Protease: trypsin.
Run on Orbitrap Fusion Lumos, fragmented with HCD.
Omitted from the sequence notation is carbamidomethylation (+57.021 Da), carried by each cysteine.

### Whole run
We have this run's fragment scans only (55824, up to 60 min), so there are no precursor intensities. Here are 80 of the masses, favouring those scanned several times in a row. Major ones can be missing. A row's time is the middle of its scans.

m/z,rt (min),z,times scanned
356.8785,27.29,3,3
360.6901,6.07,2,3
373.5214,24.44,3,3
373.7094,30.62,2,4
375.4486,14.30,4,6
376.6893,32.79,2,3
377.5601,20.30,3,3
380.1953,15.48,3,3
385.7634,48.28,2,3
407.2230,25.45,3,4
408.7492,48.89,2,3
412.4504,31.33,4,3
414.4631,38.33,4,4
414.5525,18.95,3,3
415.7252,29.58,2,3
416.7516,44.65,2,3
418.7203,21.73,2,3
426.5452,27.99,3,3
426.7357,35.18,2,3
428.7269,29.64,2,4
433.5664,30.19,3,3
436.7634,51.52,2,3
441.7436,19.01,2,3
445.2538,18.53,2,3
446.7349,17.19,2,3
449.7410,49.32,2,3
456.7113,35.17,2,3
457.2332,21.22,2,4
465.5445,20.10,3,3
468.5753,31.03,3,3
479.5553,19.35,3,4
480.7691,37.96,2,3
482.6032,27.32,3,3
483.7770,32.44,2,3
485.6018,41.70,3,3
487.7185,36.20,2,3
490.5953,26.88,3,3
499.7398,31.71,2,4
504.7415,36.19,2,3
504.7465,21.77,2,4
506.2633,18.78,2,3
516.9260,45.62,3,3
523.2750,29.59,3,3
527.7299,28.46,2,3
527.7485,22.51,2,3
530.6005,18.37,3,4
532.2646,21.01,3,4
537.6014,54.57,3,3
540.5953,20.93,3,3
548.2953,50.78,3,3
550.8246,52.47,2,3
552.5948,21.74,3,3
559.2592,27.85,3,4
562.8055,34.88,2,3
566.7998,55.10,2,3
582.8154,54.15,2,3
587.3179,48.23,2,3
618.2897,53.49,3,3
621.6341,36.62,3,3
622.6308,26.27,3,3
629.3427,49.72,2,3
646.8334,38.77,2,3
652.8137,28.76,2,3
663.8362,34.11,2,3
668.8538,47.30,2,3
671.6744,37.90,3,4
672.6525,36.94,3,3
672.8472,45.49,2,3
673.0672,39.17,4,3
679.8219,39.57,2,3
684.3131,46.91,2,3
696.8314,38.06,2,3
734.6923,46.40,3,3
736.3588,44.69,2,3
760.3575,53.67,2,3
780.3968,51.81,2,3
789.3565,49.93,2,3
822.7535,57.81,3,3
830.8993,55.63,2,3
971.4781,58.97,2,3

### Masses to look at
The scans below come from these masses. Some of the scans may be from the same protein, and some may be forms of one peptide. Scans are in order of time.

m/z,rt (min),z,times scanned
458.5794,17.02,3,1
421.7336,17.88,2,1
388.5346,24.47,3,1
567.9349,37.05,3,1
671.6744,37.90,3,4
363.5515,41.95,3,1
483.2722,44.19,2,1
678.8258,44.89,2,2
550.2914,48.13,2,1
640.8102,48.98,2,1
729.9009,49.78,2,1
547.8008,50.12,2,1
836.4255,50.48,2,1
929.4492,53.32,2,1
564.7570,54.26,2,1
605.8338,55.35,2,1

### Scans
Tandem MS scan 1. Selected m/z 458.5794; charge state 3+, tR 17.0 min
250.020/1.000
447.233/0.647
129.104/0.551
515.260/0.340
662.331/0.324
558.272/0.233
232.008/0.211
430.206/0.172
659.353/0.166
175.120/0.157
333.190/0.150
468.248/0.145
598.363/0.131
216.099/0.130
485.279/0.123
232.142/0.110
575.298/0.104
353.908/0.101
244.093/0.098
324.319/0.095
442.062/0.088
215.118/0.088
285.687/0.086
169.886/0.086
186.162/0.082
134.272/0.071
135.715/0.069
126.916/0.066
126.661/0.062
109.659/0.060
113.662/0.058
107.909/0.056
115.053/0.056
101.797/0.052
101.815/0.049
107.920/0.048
Labelled peaks: {"y1": 175.12, "y2-NH3": 215.12, "y2": 232.14, "y3": 333.19, "y4-NH3": 430.21, "y4": 447.23, "b4-NH3": 468.25, "b4": 485.28, "y5-NH3": 558.27, "y5": 575.30, "b5": 598.36, "y6": 662.33}
Possible peptides:
1) LKENLNSQNTGR | 0.98

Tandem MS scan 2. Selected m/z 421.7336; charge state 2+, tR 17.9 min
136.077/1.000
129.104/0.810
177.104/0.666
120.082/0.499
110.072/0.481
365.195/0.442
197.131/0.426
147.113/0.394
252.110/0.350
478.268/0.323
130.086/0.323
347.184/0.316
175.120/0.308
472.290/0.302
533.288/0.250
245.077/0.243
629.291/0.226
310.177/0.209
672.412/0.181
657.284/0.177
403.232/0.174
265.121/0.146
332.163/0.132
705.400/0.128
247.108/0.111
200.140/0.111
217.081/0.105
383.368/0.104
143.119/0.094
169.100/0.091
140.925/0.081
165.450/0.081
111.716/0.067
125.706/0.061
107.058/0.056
Labelled peaks: {"Imm-H": 110.07, "y1-H2O": 129.10, "y1-NH3": 130.09, "Imm-Y": 136.08, "y1": 147.11, "PA internal": 169.10, "b2": 252.11, "y2": 310.18, "PAY internal": 332.16, "b3-H2O": 347.18, "b3": 365.20, "y4": 478.27, "b5": 533.29, "y6": 705.40}
Possible peptides:
1) HNIPAYK | 0.99

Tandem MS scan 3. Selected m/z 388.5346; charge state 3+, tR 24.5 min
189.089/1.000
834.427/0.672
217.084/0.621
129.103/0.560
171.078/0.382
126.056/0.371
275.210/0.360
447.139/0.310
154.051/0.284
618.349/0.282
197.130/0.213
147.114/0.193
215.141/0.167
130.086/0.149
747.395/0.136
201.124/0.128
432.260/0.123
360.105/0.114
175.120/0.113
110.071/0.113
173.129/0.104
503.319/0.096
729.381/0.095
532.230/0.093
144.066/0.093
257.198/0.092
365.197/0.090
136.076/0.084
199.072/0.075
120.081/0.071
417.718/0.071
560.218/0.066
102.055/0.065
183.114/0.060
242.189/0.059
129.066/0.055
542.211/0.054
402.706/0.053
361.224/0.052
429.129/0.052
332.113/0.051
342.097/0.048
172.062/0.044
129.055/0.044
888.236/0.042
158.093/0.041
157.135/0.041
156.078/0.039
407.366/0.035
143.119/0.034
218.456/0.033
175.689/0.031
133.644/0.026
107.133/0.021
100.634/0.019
Labelled peaks: {"Imm-E": 102.06, "y1-H2O": 129.10, "y1-NH3": 130.09, "y1": 147.11, "IS-CO internal": 173.13, "IS-H2O internal": 183.11, "a2": 189.09, "b2-H2O": 199.07, "IS internal": 201.12, "b2": 217.08, "IK internal": 242.19, "y2-H2O": 257.20, "y2": 275.21, "SED internal": 332.11, "EDD-H2O internal": 342.10, "EDD internal": 360.11, "y6-H2O++": 365.20, "y7++": 417.72, "SEDD internal": 447.14, "y4": 503.32, "y5": 618.35, "y6-H2O": 729.38, "y6": 747.40, "y7": 834.43}
Possible peptides:
1) SEISEDDIKK | 0.99

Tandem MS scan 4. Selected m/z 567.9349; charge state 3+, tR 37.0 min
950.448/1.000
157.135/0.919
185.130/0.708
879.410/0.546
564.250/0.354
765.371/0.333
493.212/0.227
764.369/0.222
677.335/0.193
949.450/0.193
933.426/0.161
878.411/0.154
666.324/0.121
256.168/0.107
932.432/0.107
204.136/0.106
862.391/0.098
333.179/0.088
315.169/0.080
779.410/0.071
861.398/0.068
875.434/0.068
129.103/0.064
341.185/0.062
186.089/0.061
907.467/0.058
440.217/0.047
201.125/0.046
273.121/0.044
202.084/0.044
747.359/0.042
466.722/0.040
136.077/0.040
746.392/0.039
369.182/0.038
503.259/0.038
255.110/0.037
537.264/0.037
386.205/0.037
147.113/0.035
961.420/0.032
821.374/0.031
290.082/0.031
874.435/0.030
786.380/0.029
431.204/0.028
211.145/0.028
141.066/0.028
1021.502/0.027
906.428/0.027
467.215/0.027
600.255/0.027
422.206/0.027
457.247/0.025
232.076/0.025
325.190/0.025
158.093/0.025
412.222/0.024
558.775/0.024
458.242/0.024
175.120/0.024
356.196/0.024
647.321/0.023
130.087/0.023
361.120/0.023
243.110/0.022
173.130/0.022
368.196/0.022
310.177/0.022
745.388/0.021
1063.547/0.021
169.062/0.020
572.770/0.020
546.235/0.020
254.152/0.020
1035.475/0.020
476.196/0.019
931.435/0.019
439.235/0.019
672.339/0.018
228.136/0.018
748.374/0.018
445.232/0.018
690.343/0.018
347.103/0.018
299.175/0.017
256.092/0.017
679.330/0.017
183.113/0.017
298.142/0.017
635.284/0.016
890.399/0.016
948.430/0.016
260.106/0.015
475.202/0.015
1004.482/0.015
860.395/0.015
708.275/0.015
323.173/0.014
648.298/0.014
Labelled peaks: {"y1-H2O": 129.10, "y1-NH3": 130.09, "Imm-Y": 136.08, "y1": 147.11, "a2": 202.08, "y2": 310.18, "y3-H2O": 439.24, "y3-NH3": 440.22, "y3": 457.25, "y9++": 572.77, "y5": 672.34, "y6": 786.38}
Possible peptides:
1) NDQSLDDKNSQFYK | 0.90

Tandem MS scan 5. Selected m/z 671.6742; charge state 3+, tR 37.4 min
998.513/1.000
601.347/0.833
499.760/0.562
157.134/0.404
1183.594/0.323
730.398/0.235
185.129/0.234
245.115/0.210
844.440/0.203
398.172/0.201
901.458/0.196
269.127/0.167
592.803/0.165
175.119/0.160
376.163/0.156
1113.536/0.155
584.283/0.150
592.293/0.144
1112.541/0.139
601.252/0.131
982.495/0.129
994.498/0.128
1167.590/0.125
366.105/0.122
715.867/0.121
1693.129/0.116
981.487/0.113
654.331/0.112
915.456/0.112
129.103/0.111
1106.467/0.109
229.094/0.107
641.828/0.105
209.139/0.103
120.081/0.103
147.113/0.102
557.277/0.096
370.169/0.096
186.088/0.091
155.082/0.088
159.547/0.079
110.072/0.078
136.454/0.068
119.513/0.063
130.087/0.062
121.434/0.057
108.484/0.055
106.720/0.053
Labelled peaks: {"Imm-F": 120.08, "PG internal": 155.08, "a2": 157.13, "y1": 175.12, "b2": 185.13, "AN internal": 186.09, "NN internal": 229.09, "NPG internal": 269.13, "NNF internal": 376.16, "PGNQ(+0.98) internal": 398.17, "y9++": 499.76, "b6": 584.28, "y11++": 592.29, "y5": 601.35, "y12++": 641.83, "y6": 730.40, "y7": 844.44, "b9": 901.46, "y9-NH3": 981.49, "y9-NH3 isotope": 982.50, "y9": 998.51, "b11": 1112.54, "b11 isotope": 1113.54, "y11": 1183.59}
Possible peptides:
1) IAGNNNFVANPGNQ(+0.98)PSNKR | 0.90
2) IAGNNNFVANPGN(+0.98)QPSNKR | 0.05
The fragments leave the site open.

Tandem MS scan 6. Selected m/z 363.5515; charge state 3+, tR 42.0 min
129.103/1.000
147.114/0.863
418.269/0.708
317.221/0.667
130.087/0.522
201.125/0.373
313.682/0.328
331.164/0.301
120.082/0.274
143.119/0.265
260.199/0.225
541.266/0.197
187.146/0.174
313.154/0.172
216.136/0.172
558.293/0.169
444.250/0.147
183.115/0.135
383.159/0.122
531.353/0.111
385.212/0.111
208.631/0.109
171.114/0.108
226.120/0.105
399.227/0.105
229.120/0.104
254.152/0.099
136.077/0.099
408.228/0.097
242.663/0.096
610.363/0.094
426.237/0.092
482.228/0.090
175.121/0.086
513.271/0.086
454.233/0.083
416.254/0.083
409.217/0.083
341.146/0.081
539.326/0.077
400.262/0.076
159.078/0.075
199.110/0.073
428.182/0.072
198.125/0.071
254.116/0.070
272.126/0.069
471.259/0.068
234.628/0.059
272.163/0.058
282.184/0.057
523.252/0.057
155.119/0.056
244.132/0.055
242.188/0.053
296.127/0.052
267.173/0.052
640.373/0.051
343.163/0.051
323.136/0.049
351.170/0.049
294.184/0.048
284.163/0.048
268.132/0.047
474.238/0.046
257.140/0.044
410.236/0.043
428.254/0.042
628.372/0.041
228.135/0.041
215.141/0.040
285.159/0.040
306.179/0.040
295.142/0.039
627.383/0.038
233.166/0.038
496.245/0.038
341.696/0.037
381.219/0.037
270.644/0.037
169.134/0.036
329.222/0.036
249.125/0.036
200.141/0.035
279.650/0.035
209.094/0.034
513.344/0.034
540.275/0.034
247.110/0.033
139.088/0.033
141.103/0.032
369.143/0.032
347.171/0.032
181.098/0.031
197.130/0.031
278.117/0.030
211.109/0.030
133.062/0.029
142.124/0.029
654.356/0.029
Labelled peaks: {"y1-H2O": 129.10, "y1-NH3": 130.09, "GL-CO internal": 143.12, "y1": 147.11, "TG internal": 159.08, "GL internal": 171.11, "LT-CO internal": 187.15, "LT-H2O internal": 197.13, "b2-H2O": 198.13, "b2-NH3": 199.11, "LN-CO internal": 200.14, "y4-NH3++": 201.13, "LT internal": 215.14, "b2": 216.14, "LN internal": 228.14, "DL internal": 229.12, "y2-H2O": 242.19, "KD internal": 244.13, "LTG-H2O internal": 254.15, "y2": 260.20, "b5-H2O++": 270.64, "LTG internal": 272.16, "b5++": 279.65, "b3-H2O": 313.15, "y3": 317.22, "b3": 331.16, "DLN internal": 343.16, "y4-H2O": 400.26, "a4": 416.25, "y4": 418.27, "b4-H2O": 426.24, "y8-H2O++": 428.25, "b4": 444.25, "KDLN internal": 471.26, "y5-H2O": 513.34, "y5": 531.35, "b5-NH3": 541.27, "b5": 558.29, "y6-H2O": 627.38, "y6-NH3": 628.37, "b6-NH3": 654.36}
Possible peptides:
1) SKDLNLTGLK | 0.99

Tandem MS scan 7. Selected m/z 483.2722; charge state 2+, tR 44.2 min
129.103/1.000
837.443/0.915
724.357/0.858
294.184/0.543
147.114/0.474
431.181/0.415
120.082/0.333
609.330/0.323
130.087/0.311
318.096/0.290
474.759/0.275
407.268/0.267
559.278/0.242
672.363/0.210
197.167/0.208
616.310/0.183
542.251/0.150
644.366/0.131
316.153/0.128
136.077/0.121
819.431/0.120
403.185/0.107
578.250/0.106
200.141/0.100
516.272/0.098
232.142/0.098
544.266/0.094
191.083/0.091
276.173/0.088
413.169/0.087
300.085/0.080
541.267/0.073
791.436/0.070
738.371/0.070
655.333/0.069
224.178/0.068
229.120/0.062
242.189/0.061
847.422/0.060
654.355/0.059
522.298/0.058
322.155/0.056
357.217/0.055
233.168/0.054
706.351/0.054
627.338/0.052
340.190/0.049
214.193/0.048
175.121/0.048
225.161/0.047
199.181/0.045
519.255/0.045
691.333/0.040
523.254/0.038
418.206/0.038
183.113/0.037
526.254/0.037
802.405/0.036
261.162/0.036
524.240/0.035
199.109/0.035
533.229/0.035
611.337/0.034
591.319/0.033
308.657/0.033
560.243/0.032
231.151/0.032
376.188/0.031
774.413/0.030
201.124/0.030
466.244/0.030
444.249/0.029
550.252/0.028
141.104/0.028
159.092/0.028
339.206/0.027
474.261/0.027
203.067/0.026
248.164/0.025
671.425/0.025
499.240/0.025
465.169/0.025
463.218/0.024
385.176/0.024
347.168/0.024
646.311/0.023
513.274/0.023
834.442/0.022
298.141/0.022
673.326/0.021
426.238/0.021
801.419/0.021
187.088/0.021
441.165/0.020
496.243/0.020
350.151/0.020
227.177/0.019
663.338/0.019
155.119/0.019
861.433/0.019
Labelled peaks: {"Imm-F": 120.08, "y1-H2O": 129.10, "y1-NH3": 130.09, "y1": 147.11, "LD-CO internal": 201.12, "DS internal": 203.07, "a2": 214.19, "b2-H2O": 224.18, "b2-NH3": 225.16, "LD internal": 229.12, "LF-CO internal": 233.17, "b2": 242.19, "LF internal": 261.16, "y2-H2O": 276.17, "y2": 294.18, "LDS-H2O internal": 298.14, "DSD-H2O internal": 300.09, "LDS internal": 316.15, "DSD internal": 318.10, "b3-H2O": 339.21, "b3-NH3": 340.19, "b3": 357.22, "DLF internal": 376.19, "y3": 407.27, "b4-H2O": 426.24, "LDSD internal": 431.18, "b4": 444.25, "prec-NH3++": 474.76, "y4": 522.30, "b5-H2O": 541.27, "b5-NH3": 542.25, "b5": 559.28, "y5-H2O": 591.32, "y5": 609.33, "a6": 644.37, "b6-H2O": 654.36, "b6-NH3": 655.33, "b6": 672.36, "y6-H2O": 706.35, "y6": 724.36, "a7": 791.44, "b7-H2O": 801.42, "b7-NH3": 802.41, "b7": 819.43, "y7": 837.44}
Possible peptides:
1) KLDSDLFK | 0.99

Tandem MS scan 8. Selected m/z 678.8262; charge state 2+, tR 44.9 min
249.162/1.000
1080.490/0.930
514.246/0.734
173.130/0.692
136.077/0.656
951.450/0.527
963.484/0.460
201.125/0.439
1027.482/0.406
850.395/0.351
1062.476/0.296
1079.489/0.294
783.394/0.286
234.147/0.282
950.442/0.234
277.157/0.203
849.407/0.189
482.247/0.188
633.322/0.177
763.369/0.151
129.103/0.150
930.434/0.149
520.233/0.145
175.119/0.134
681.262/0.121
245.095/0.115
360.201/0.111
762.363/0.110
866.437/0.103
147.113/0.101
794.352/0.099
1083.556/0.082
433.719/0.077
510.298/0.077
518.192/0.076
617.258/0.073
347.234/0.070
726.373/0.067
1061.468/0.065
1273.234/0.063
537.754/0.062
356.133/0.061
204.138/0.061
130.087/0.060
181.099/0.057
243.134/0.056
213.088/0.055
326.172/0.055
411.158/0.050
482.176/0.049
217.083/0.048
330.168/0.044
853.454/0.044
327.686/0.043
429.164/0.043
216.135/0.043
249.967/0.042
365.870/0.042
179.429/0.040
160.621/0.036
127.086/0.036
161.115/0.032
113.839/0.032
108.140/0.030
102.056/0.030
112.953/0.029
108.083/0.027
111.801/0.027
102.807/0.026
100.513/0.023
Labelled peaks: {"Imm-E": 102.06, "y1-H2O": 129.10, "y1-NH3": 130.09, "Imm-Y": 136.08, "y1": 147.11, "a2": 173.13, "b2": 201.13, "y2-H2O": 216.14, "y2": 234.15, "b3": 330.17, "y3": 347.23, "y9-CH4SO++": 482.25, "y4": 510.30, "y9++": 514.25, "PM(+15.99)GSE internal": 518.19, "PM(+15.99)GSEY internal": 681.26, "y6": 726.37, "y7": 783.39, "y8-CH4SO": 866.44, "y8": 930.43, "y9-CH4SO": 963.48, "y9": 1027.48}
Possible peptides:
1) SLEPM(+15.99)GSEYISK | 0.99

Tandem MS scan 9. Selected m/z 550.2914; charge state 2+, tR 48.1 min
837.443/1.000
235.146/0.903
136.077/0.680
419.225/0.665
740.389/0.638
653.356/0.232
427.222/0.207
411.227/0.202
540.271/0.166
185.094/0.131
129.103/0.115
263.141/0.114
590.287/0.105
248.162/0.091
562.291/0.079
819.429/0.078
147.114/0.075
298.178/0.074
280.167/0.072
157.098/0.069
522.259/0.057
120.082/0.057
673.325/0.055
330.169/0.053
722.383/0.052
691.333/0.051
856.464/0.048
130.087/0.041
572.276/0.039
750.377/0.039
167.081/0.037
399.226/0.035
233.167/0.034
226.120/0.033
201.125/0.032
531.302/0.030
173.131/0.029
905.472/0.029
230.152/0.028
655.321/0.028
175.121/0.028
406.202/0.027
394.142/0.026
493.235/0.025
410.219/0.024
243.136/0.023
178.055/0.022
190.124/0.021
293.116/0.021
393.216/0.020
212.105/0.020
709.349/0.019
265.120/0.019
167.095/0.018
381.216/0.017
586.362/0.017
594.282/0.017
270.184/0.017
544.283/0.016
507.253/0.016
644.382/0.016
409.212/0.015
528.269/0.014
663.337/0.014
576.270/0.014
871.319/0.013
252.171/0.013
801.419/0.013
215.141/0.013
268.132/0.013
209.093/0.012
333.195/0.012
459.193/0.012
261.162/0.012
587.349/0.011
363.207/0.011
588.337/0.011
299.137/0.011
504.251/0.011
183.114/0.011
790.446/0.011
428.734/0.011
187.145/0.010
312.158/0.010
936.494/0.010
Labelled peaks: {"y1-H2O": 129.10, "y1-NH3": 130.09, "Imm-Y": 136.08, "y1": 147.11, "PS-CO internal": 157.10, "PS-H2O internal": 167.08, "SI-CO internal": 173.13, "SI-H2O internal": 183.11, "PS internal": 185.09, "SI internal": 201.13, "IE-CO internal": 215.14, "y2-H2O": 230.15, "a2": 235.15, "IE internal": 243.14, "y2": 248.16, "b2": 263.14, "YT internal": 265.12, "PSI-H2O internal": 280.17, "EY internal": 293.12, "PSI internal": 298.18, "SIE-H2O internal": 312.16, "SIE internal": 330.17, "y3-H2O": 393.22, "IEY internal": 406.20, "y7-H2O++": 410.22, "y3": 411.23, "y7++": 419.23, "PSIE internal": 427.22, "SIEY internal": 493.24, "IEYT internal": 507.25, "y4-H2O": 522.26, "y4": 540.27, "PSIEY internal": 590.29, "y5": 653.36, "PSIEYT internal": 691.33, "y6-H2O": 722.38, "y6": 740.39, "y7-H2O": 819.43, "y7": 837.44}
Possible peptides:
1) YVPSIEYTK | 0.99

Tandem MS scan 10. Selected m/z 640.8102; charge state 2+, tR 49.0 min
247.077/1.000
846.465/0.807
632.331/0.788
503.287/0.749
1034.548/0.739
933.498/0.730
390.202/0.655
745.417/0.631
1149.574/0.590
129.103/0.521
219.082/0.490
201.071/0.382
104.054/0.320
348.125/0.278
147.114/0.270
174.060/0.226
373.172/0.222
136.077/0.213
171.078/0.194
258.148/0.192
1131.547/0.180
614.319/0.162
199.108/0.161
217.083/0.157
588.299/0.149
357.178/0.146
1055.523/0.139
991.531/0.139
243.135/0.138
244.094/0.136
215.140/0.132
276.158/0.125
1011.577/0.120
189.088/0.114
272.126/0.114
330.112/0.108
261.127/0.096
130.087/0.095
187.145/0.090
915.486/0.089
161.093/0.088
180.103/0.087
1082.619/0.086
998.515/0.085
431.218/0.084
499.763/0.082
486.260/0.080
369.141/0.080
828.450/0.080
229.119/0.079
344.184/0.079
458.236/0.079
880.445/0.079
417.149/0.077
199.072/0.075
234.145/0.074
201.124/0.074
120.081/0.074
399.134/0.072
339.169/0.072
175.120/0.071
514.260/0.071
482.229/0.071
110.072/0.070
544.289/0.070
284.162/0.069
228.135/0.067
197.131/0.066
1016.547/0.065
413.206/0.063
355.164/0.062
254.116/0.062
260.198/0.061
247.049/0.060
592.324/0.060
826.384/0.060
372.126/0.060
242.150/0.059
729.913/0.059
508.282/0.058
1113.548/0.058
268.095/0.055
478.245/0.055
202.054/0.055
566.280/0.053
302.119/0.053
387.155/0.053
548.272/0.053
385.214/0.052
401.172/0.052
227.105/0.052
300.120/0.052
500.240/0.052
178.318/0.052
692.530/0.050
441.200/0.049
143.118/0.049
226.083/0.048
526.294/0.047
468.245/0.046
Labelled peaks: {"Imm-M": 104.05, "y1-H2O": 129.10, "y1-NH3": 130.09, "y1": 147.11, "TS-CO internal": 161.09, "TS-H2O internal": 171.08, "TL-CO internal": 187.15, "TS internal": 189.09, "TL-H2O internal": 197.13, "DT-H2O internal": 199.07, "TL internal": 215.14, "DT internal": 217.08, "a2": 219.08, "NE-H2O internal": 226.08, "LN internal": 228.14, "LE internal": 243.14, "NE internal": 244.09, "b2": 247.08, "y2-H2O": 258.15, "y2": 276.16, "b3-H2O": 330.11, "ELN-H2O internal": 339.17, "TLE internal": 344.18, "b3": 348.13, "ELN internal": 357.18, "y3-NH3": 373.17, "y3": 390.20, "b4-H2O": 417.15, "STLE internal": 431.22, "y4-NH3": 486.26, "y4": 503.29, "y10-H2O++": 566.28, "y5-H2O": 614.32, "y5": 632.33, "y6": 745.42, "y7-H2O": 828.45, "y7": 846.47, "y8-H2O": 915.49, "y8": 933.50, "y9": 1034.55, "y10": 1149.57}
Possible peptides:
1) MDTSTLELNEK | 0.99

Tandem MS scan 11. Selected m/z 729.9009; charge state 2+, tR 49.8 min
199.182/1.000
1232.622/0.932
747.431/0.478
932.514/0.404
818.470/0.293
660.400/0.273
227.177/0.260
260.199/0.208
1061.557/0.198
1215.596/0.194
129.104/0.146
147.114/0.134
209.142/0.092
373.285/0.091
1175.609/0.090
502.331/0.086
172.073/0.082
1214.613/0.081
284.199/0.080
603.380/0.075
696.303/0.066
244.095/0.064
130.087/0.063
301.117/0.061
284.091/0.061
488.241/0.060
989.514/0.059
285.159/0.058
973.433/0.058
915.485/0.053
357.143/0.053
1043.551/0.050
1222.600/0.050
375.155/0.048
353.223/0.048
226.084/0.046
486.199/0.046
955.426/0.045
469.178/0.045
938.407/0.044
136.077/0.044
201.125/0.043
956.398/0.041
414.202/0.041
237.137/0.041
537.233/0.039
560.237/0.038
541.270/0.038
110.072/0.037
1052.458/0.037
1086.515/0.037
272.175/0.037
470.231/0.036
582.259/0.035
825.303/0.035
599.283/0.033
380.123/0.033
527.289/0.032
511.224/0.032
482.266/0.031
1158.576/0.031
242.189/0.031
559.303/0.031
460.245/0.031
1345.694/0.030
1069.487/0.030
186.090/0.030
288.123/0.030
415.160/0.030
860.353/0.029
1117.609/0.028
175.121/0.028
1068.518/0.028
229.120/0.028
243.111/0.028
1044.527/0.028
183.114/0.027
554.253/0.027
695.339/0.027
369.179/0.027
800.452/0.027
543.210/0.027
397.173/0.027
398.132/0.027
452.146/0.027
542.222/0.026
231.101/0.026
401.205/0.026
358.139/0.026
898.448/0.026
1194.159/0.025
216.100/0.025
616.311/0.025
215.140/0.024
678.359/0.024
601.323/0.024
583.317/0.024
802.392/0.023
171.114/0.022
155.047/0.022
Labelled peaks: {"y1-H2O": 129.10, "y1-NH3": 130.09, "y1": 147.11, "IG internal": 171.11, "GN internal": 172.07, "NA internal": 186.09, "a2": 199.18, "ASG internal": 216.10, "NE-H2O internal": 226.08, "b2": 227.18, "TE internal": 231.10, "y2-H2O": 242.19, "NE internal": 244.10, "y2": 260.20, "b3": 284.20, "IGN internal": 285.16, "GTE internal": 288.12, "GNE internal": 301.12, "NEN internal": 358.14, "y3": 373.29, "SGTE internal": 375.16, "GTEI internal": 401.21, "IGNE internal": 414.20, "GNEN internal": 415.16, "y4": 502.33, "b5": 527.29, "y5": 603.38, "y6": 660.40, "b7-NH3": 695.34, "y7": 747.43, "y8-H2O": 800.45, "y8": 818.47, "y9-NH3": 915.49, "y9": 932.51, "y10-H2O": 1043.55, "y10-NH3": 1044.53, "y10": 1061.56, "b11-NH3": 1069.49, "b11": 1086.52, "y11-NH3": 1158.58, "y11": 1175.61, "y12-H2O": 1214.61, "y12-NH3": 1215.60, "y12": 1232.62}
Possible peptides:
1) IIGNENASGTEILK | 0.99

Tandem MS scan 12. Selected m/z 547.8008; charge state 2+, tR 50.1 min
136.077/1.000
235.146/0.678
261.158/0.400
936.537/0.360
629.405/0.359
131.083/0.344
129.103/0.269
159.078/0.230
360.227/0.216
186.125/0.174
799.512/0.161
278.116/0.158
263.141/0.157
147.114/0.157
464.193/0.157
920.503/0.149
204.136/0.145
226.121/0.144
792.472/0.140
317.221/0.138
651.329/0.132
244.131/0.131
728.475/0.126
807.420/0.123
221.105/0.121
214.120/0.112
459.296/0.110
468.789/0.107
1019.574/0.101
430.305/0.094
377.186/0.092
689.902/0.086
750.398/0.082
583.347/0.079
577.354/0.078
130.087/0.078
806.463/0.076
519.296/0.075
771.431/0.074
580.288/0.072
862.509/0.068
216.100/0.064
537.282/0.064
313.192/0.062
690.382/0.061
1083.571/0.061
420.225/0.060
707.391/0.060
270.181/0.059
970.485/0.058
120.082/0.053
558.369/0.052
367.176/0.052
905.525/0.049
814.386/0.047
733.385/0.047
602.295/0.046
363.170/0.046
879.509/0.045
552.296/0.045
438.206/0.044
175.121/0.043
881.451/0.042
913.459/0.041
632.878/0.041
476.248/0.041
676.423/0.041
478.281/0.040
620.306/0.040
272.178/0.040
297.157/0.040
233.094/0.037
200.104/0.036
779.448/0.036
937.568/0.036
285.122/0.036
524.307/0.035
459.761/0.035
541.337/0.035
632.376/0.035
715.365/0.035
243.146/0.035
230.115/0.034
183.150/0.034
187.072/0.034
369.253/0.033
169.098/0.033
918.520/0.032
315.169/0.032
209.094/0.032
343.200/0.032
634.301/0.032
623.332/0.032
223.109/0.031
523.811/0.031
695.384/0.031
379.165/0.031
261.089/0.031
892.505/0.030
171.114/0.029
Labelled peaks: {"y1-H2O": 129.10, "y1-NH3": 130.09, "a2": 131.08, "Imm-Y": 136.08, "y1": 147.11, "b2": 159.08, "y2-H2O": 186.13, "y2": 204.14, "b3": 216.10, "b4-H2O": 285.12, "AQI internal": 313.19, "y3": 317.22, "YAQ internal": 363.17, "AGSY internal": 379.17, "y4": 430.31, "y9-H2O++": 459.76, "y5-NH3": 541.34, "y5": 558.37, "y6": 629.41, "y7": 792.47, "y8": 879.51, "y9-H2O": 918.52}
Possible peptides:
1) SAGSYAQILGK | 0.99

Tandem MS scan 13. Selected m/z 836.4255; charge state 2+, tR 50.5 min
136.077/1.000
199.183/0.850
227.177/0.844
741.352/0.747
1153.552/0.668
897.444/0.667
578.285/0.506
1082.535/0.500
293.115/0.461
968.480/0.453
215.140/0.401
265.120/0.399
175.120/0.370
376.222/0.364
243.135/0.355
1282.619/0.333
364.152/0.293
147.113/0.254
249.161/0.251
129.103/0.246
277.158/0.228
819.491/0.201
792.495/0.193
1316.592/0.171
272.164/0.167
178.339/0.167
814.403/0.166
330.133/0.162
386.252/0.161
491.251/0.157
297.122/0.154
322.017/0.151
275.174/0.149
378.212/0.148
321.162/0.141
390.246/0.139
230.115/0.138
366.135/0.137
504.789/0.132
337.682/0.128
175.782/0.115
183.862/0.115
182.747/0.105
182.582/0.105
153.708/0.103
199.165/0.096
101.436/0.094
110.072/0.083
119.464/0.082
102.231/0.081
Labelled peaks: {"y1-H2O": 129.10, "Imm-Y": 136.08, "y1": 147.11, "a2": 199.18, "b2": 227.18, "TQ internal": 230.12, "LY-CO internal": 249.16, "YE-CO internal": 265.12, "y2": 275.17, "LY internal": 277.16, "YE internal": 293.12, "YEA internal": 364.15, "YSD internal": 366.14, "y3": 376.22, "b3": 390.25, "y4": 491.25, "y5": 578.29, "y6": 741.35, "b8-H2O": 814.40, "y8": 897.44, "y9": 968.48, "y10": 1082.54, "y11": 1153.55, "y12": 1282.62}
Possible peptides:
1) ILYEANAGVYSDTQK | 0.99

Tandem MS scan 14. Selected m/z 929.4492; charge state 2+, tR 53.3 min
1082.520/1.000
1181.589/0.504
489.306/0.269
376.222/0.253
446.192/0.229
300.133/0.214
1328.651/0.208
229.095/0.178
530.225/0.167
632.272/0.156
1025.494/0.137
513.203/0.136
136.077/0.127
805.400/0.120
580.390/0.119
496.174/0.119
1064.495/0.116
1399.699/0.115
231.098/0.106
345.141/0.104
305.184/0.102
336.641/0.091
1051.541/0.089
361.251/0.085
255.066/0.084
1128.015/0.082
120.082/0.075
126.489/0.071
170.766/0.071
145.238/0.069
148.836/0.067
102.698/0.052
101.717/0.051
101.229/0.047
Labelled peaks: {"Imm-F": 120.08, "Imm-Y": 136.08, "NN internal": 229.10, "b2": 231.10, "NNA internal": 300.13, "y3": 305.18, "b3": 345.14, "y4": 376.22, "y5": 489.31, "b5-NH3": 513.20, "b5": 530.23, "y8": 805.40, "y10": 1025.49, "y11-H2O": 1064.50, "y11": 1082.52, "y12": 1181.59, "y13": 1328.65, "y14": 1399.70}
Possible peptides:
1) TENNAFVGGYSNDIAGTK | 0.90

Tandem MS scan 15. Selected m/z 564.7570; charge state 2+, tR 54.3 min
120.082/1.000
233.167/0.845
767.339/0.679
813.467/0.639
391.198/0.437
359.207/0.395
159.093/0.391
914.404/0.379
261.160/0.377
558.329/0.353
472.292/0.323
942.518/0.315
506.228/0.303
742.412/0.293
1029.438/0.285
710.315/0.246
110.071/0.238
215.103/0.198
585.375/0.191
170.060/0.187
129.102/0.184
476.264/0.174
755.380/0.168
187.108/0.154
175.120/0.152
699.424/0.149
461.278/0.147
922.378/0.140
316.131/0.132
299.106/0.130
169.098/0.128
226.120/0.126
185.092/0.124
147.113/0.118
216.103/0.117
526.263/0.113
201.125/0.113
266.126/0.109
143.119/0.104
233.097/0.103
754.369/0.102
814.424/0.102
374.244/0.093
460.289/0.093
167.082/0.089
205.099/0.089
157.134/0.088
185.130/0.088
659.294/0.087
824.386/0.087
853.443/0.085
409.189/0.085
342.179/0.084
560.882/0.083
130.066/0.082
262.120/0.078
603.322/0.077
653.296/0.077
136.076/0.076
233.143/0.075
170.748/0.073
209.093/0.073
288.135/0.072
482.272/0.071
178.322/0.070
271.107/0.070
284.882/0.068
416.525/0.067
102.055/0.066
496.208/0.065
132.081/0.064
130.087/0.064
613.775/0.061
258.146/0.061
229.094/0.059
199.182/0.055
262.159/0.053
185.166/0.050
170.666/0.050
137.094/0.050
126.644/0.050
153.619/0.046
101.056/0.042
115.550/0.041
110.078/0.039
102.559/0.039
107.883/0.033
Labelled peaks: {"Imm-E": 102.06, "Imm-F": 120.08, "y1": 175.12, "a2": 187.11, "b2": 215.10, "FGG internal": 262.12, "y3": 391.20, "FGGF internal": 409.19, "y4": 506.23, "y5": 653.30, "y6": 710.32, "y7": 767.34, "y8": 914.40, "y9": 1029.44}
Possible peptides:
1) VDFGGFN(+0.98)SER | 0.99

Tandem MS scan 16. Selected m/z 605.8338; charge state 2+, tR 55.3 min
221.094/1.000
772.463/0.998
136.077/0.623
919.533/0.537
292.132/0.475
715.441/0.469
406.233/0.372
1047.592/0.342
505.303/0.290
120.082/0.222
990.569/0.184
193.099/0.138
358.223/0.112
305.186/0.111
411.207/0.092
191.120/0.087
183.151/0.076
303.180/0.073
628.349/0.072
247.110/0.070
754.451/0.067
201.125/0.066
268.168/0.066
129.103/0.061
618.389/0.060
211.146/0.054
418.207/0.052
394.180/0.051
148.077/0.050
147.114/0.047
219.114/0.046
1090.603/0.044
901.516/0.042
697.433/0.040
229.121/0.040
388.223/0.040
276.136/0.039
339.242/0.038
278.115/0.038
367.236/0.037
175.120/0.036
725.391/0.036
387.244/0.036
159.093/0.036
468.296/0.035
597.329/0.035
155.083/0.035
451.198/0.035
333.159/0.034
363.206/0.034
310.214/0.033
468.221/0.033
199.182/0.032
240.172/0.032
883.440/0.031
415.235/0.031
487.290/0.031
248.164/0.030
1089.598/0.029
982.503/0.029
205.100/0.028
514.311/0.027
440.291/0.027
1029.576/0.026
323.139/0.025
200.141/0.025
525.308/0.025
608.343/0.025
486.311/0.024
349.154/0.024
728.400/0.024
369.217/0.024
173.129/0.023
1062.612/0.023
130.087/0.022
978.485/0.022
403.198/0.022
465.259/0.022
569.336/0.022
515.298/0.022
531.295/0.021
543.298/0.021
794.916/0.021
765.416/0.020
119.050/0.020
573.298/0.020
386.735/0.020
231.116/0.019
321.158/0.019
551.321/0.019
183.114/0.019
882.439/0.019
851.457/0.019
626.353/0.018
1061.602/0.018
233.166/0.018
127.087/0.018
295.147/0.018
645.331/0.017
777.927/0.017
Labelled peaks: {"Imm-F": 120.08, "GP-CO internal": 127.09, "y1-H2O": 129.10, "y1-NH3": 130.09, "Imm-Y": 136.08, "y1": 147.11, "GP internal": 155.08, "VT-CO internal": 173.13, "VT-H2O internal": 183.11, "PI-CO internal": 183.15, "AF-CO internal": 191.12, "a2": 193.10, "VT internal": 201.13, "FG internal": 205.10, "PI internal": 211.15, "AF internal": 219.11, "b2": 221.09, "y2": 248.16, "GPI internal": 268.17, "GAF internal": 276.14, "b3": 292.13, "y3": 305.19, "PIV internal": 310.21, "GAFG internal": 333.16, "y7++": 358.22, "GPIV internal": 367.24, "y8++": 386.74, "y4-H2O": 388.22, "y4": 406.23, "FGPI internal": 415.24, "y5-H2O": 487.29, "y5": 505.30, "y11-H2O++": 515.30, "PIVTGT internal": 569.34, "y6": 618.39, "y7-H2O": 697.43, "y7": 715.44, "y8-H2O": 754.45, "y8": 772.46, "y9-H2O": 901.52, "y9": 919.53, "y10": 990.57, "y11-H2O": 1029.58, "y11": 1047.59}
Possible peptides:
1) YGAFGPIVTGTK | 0.99

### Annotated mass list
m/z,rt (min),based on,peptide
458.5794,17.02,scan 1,LKENLNSQNTGR
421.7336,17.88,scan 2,HNIPAYK
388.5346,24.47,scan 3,SEISEDDIKK
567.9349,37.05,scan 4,NDQSLDDKNSQFYK
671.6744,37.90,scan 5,IAGNNNFVANPGNQ(+0.98)PSNKR (site uncertain)
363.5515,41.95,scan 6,SKDLNLTGLK
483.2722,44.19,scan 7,KLDSDLFK
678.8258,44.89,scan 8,SLEPM(+15.99)GSEYISK
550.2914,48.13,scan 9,YVPSIEYTK
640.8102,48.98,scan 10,MDTSTLELNEK
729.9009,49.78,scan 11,IIGNENASGTEILK
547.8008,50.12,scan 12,SAGSYAQILGK
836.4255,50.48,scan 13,ILYEANAGVYSDTQK
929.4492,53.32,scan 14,TENNAFVGGYSNDIAGTK
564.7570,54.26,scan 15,VDFGGFN(+0.98)SER
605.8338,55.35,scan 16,YGAFGPIVTGTK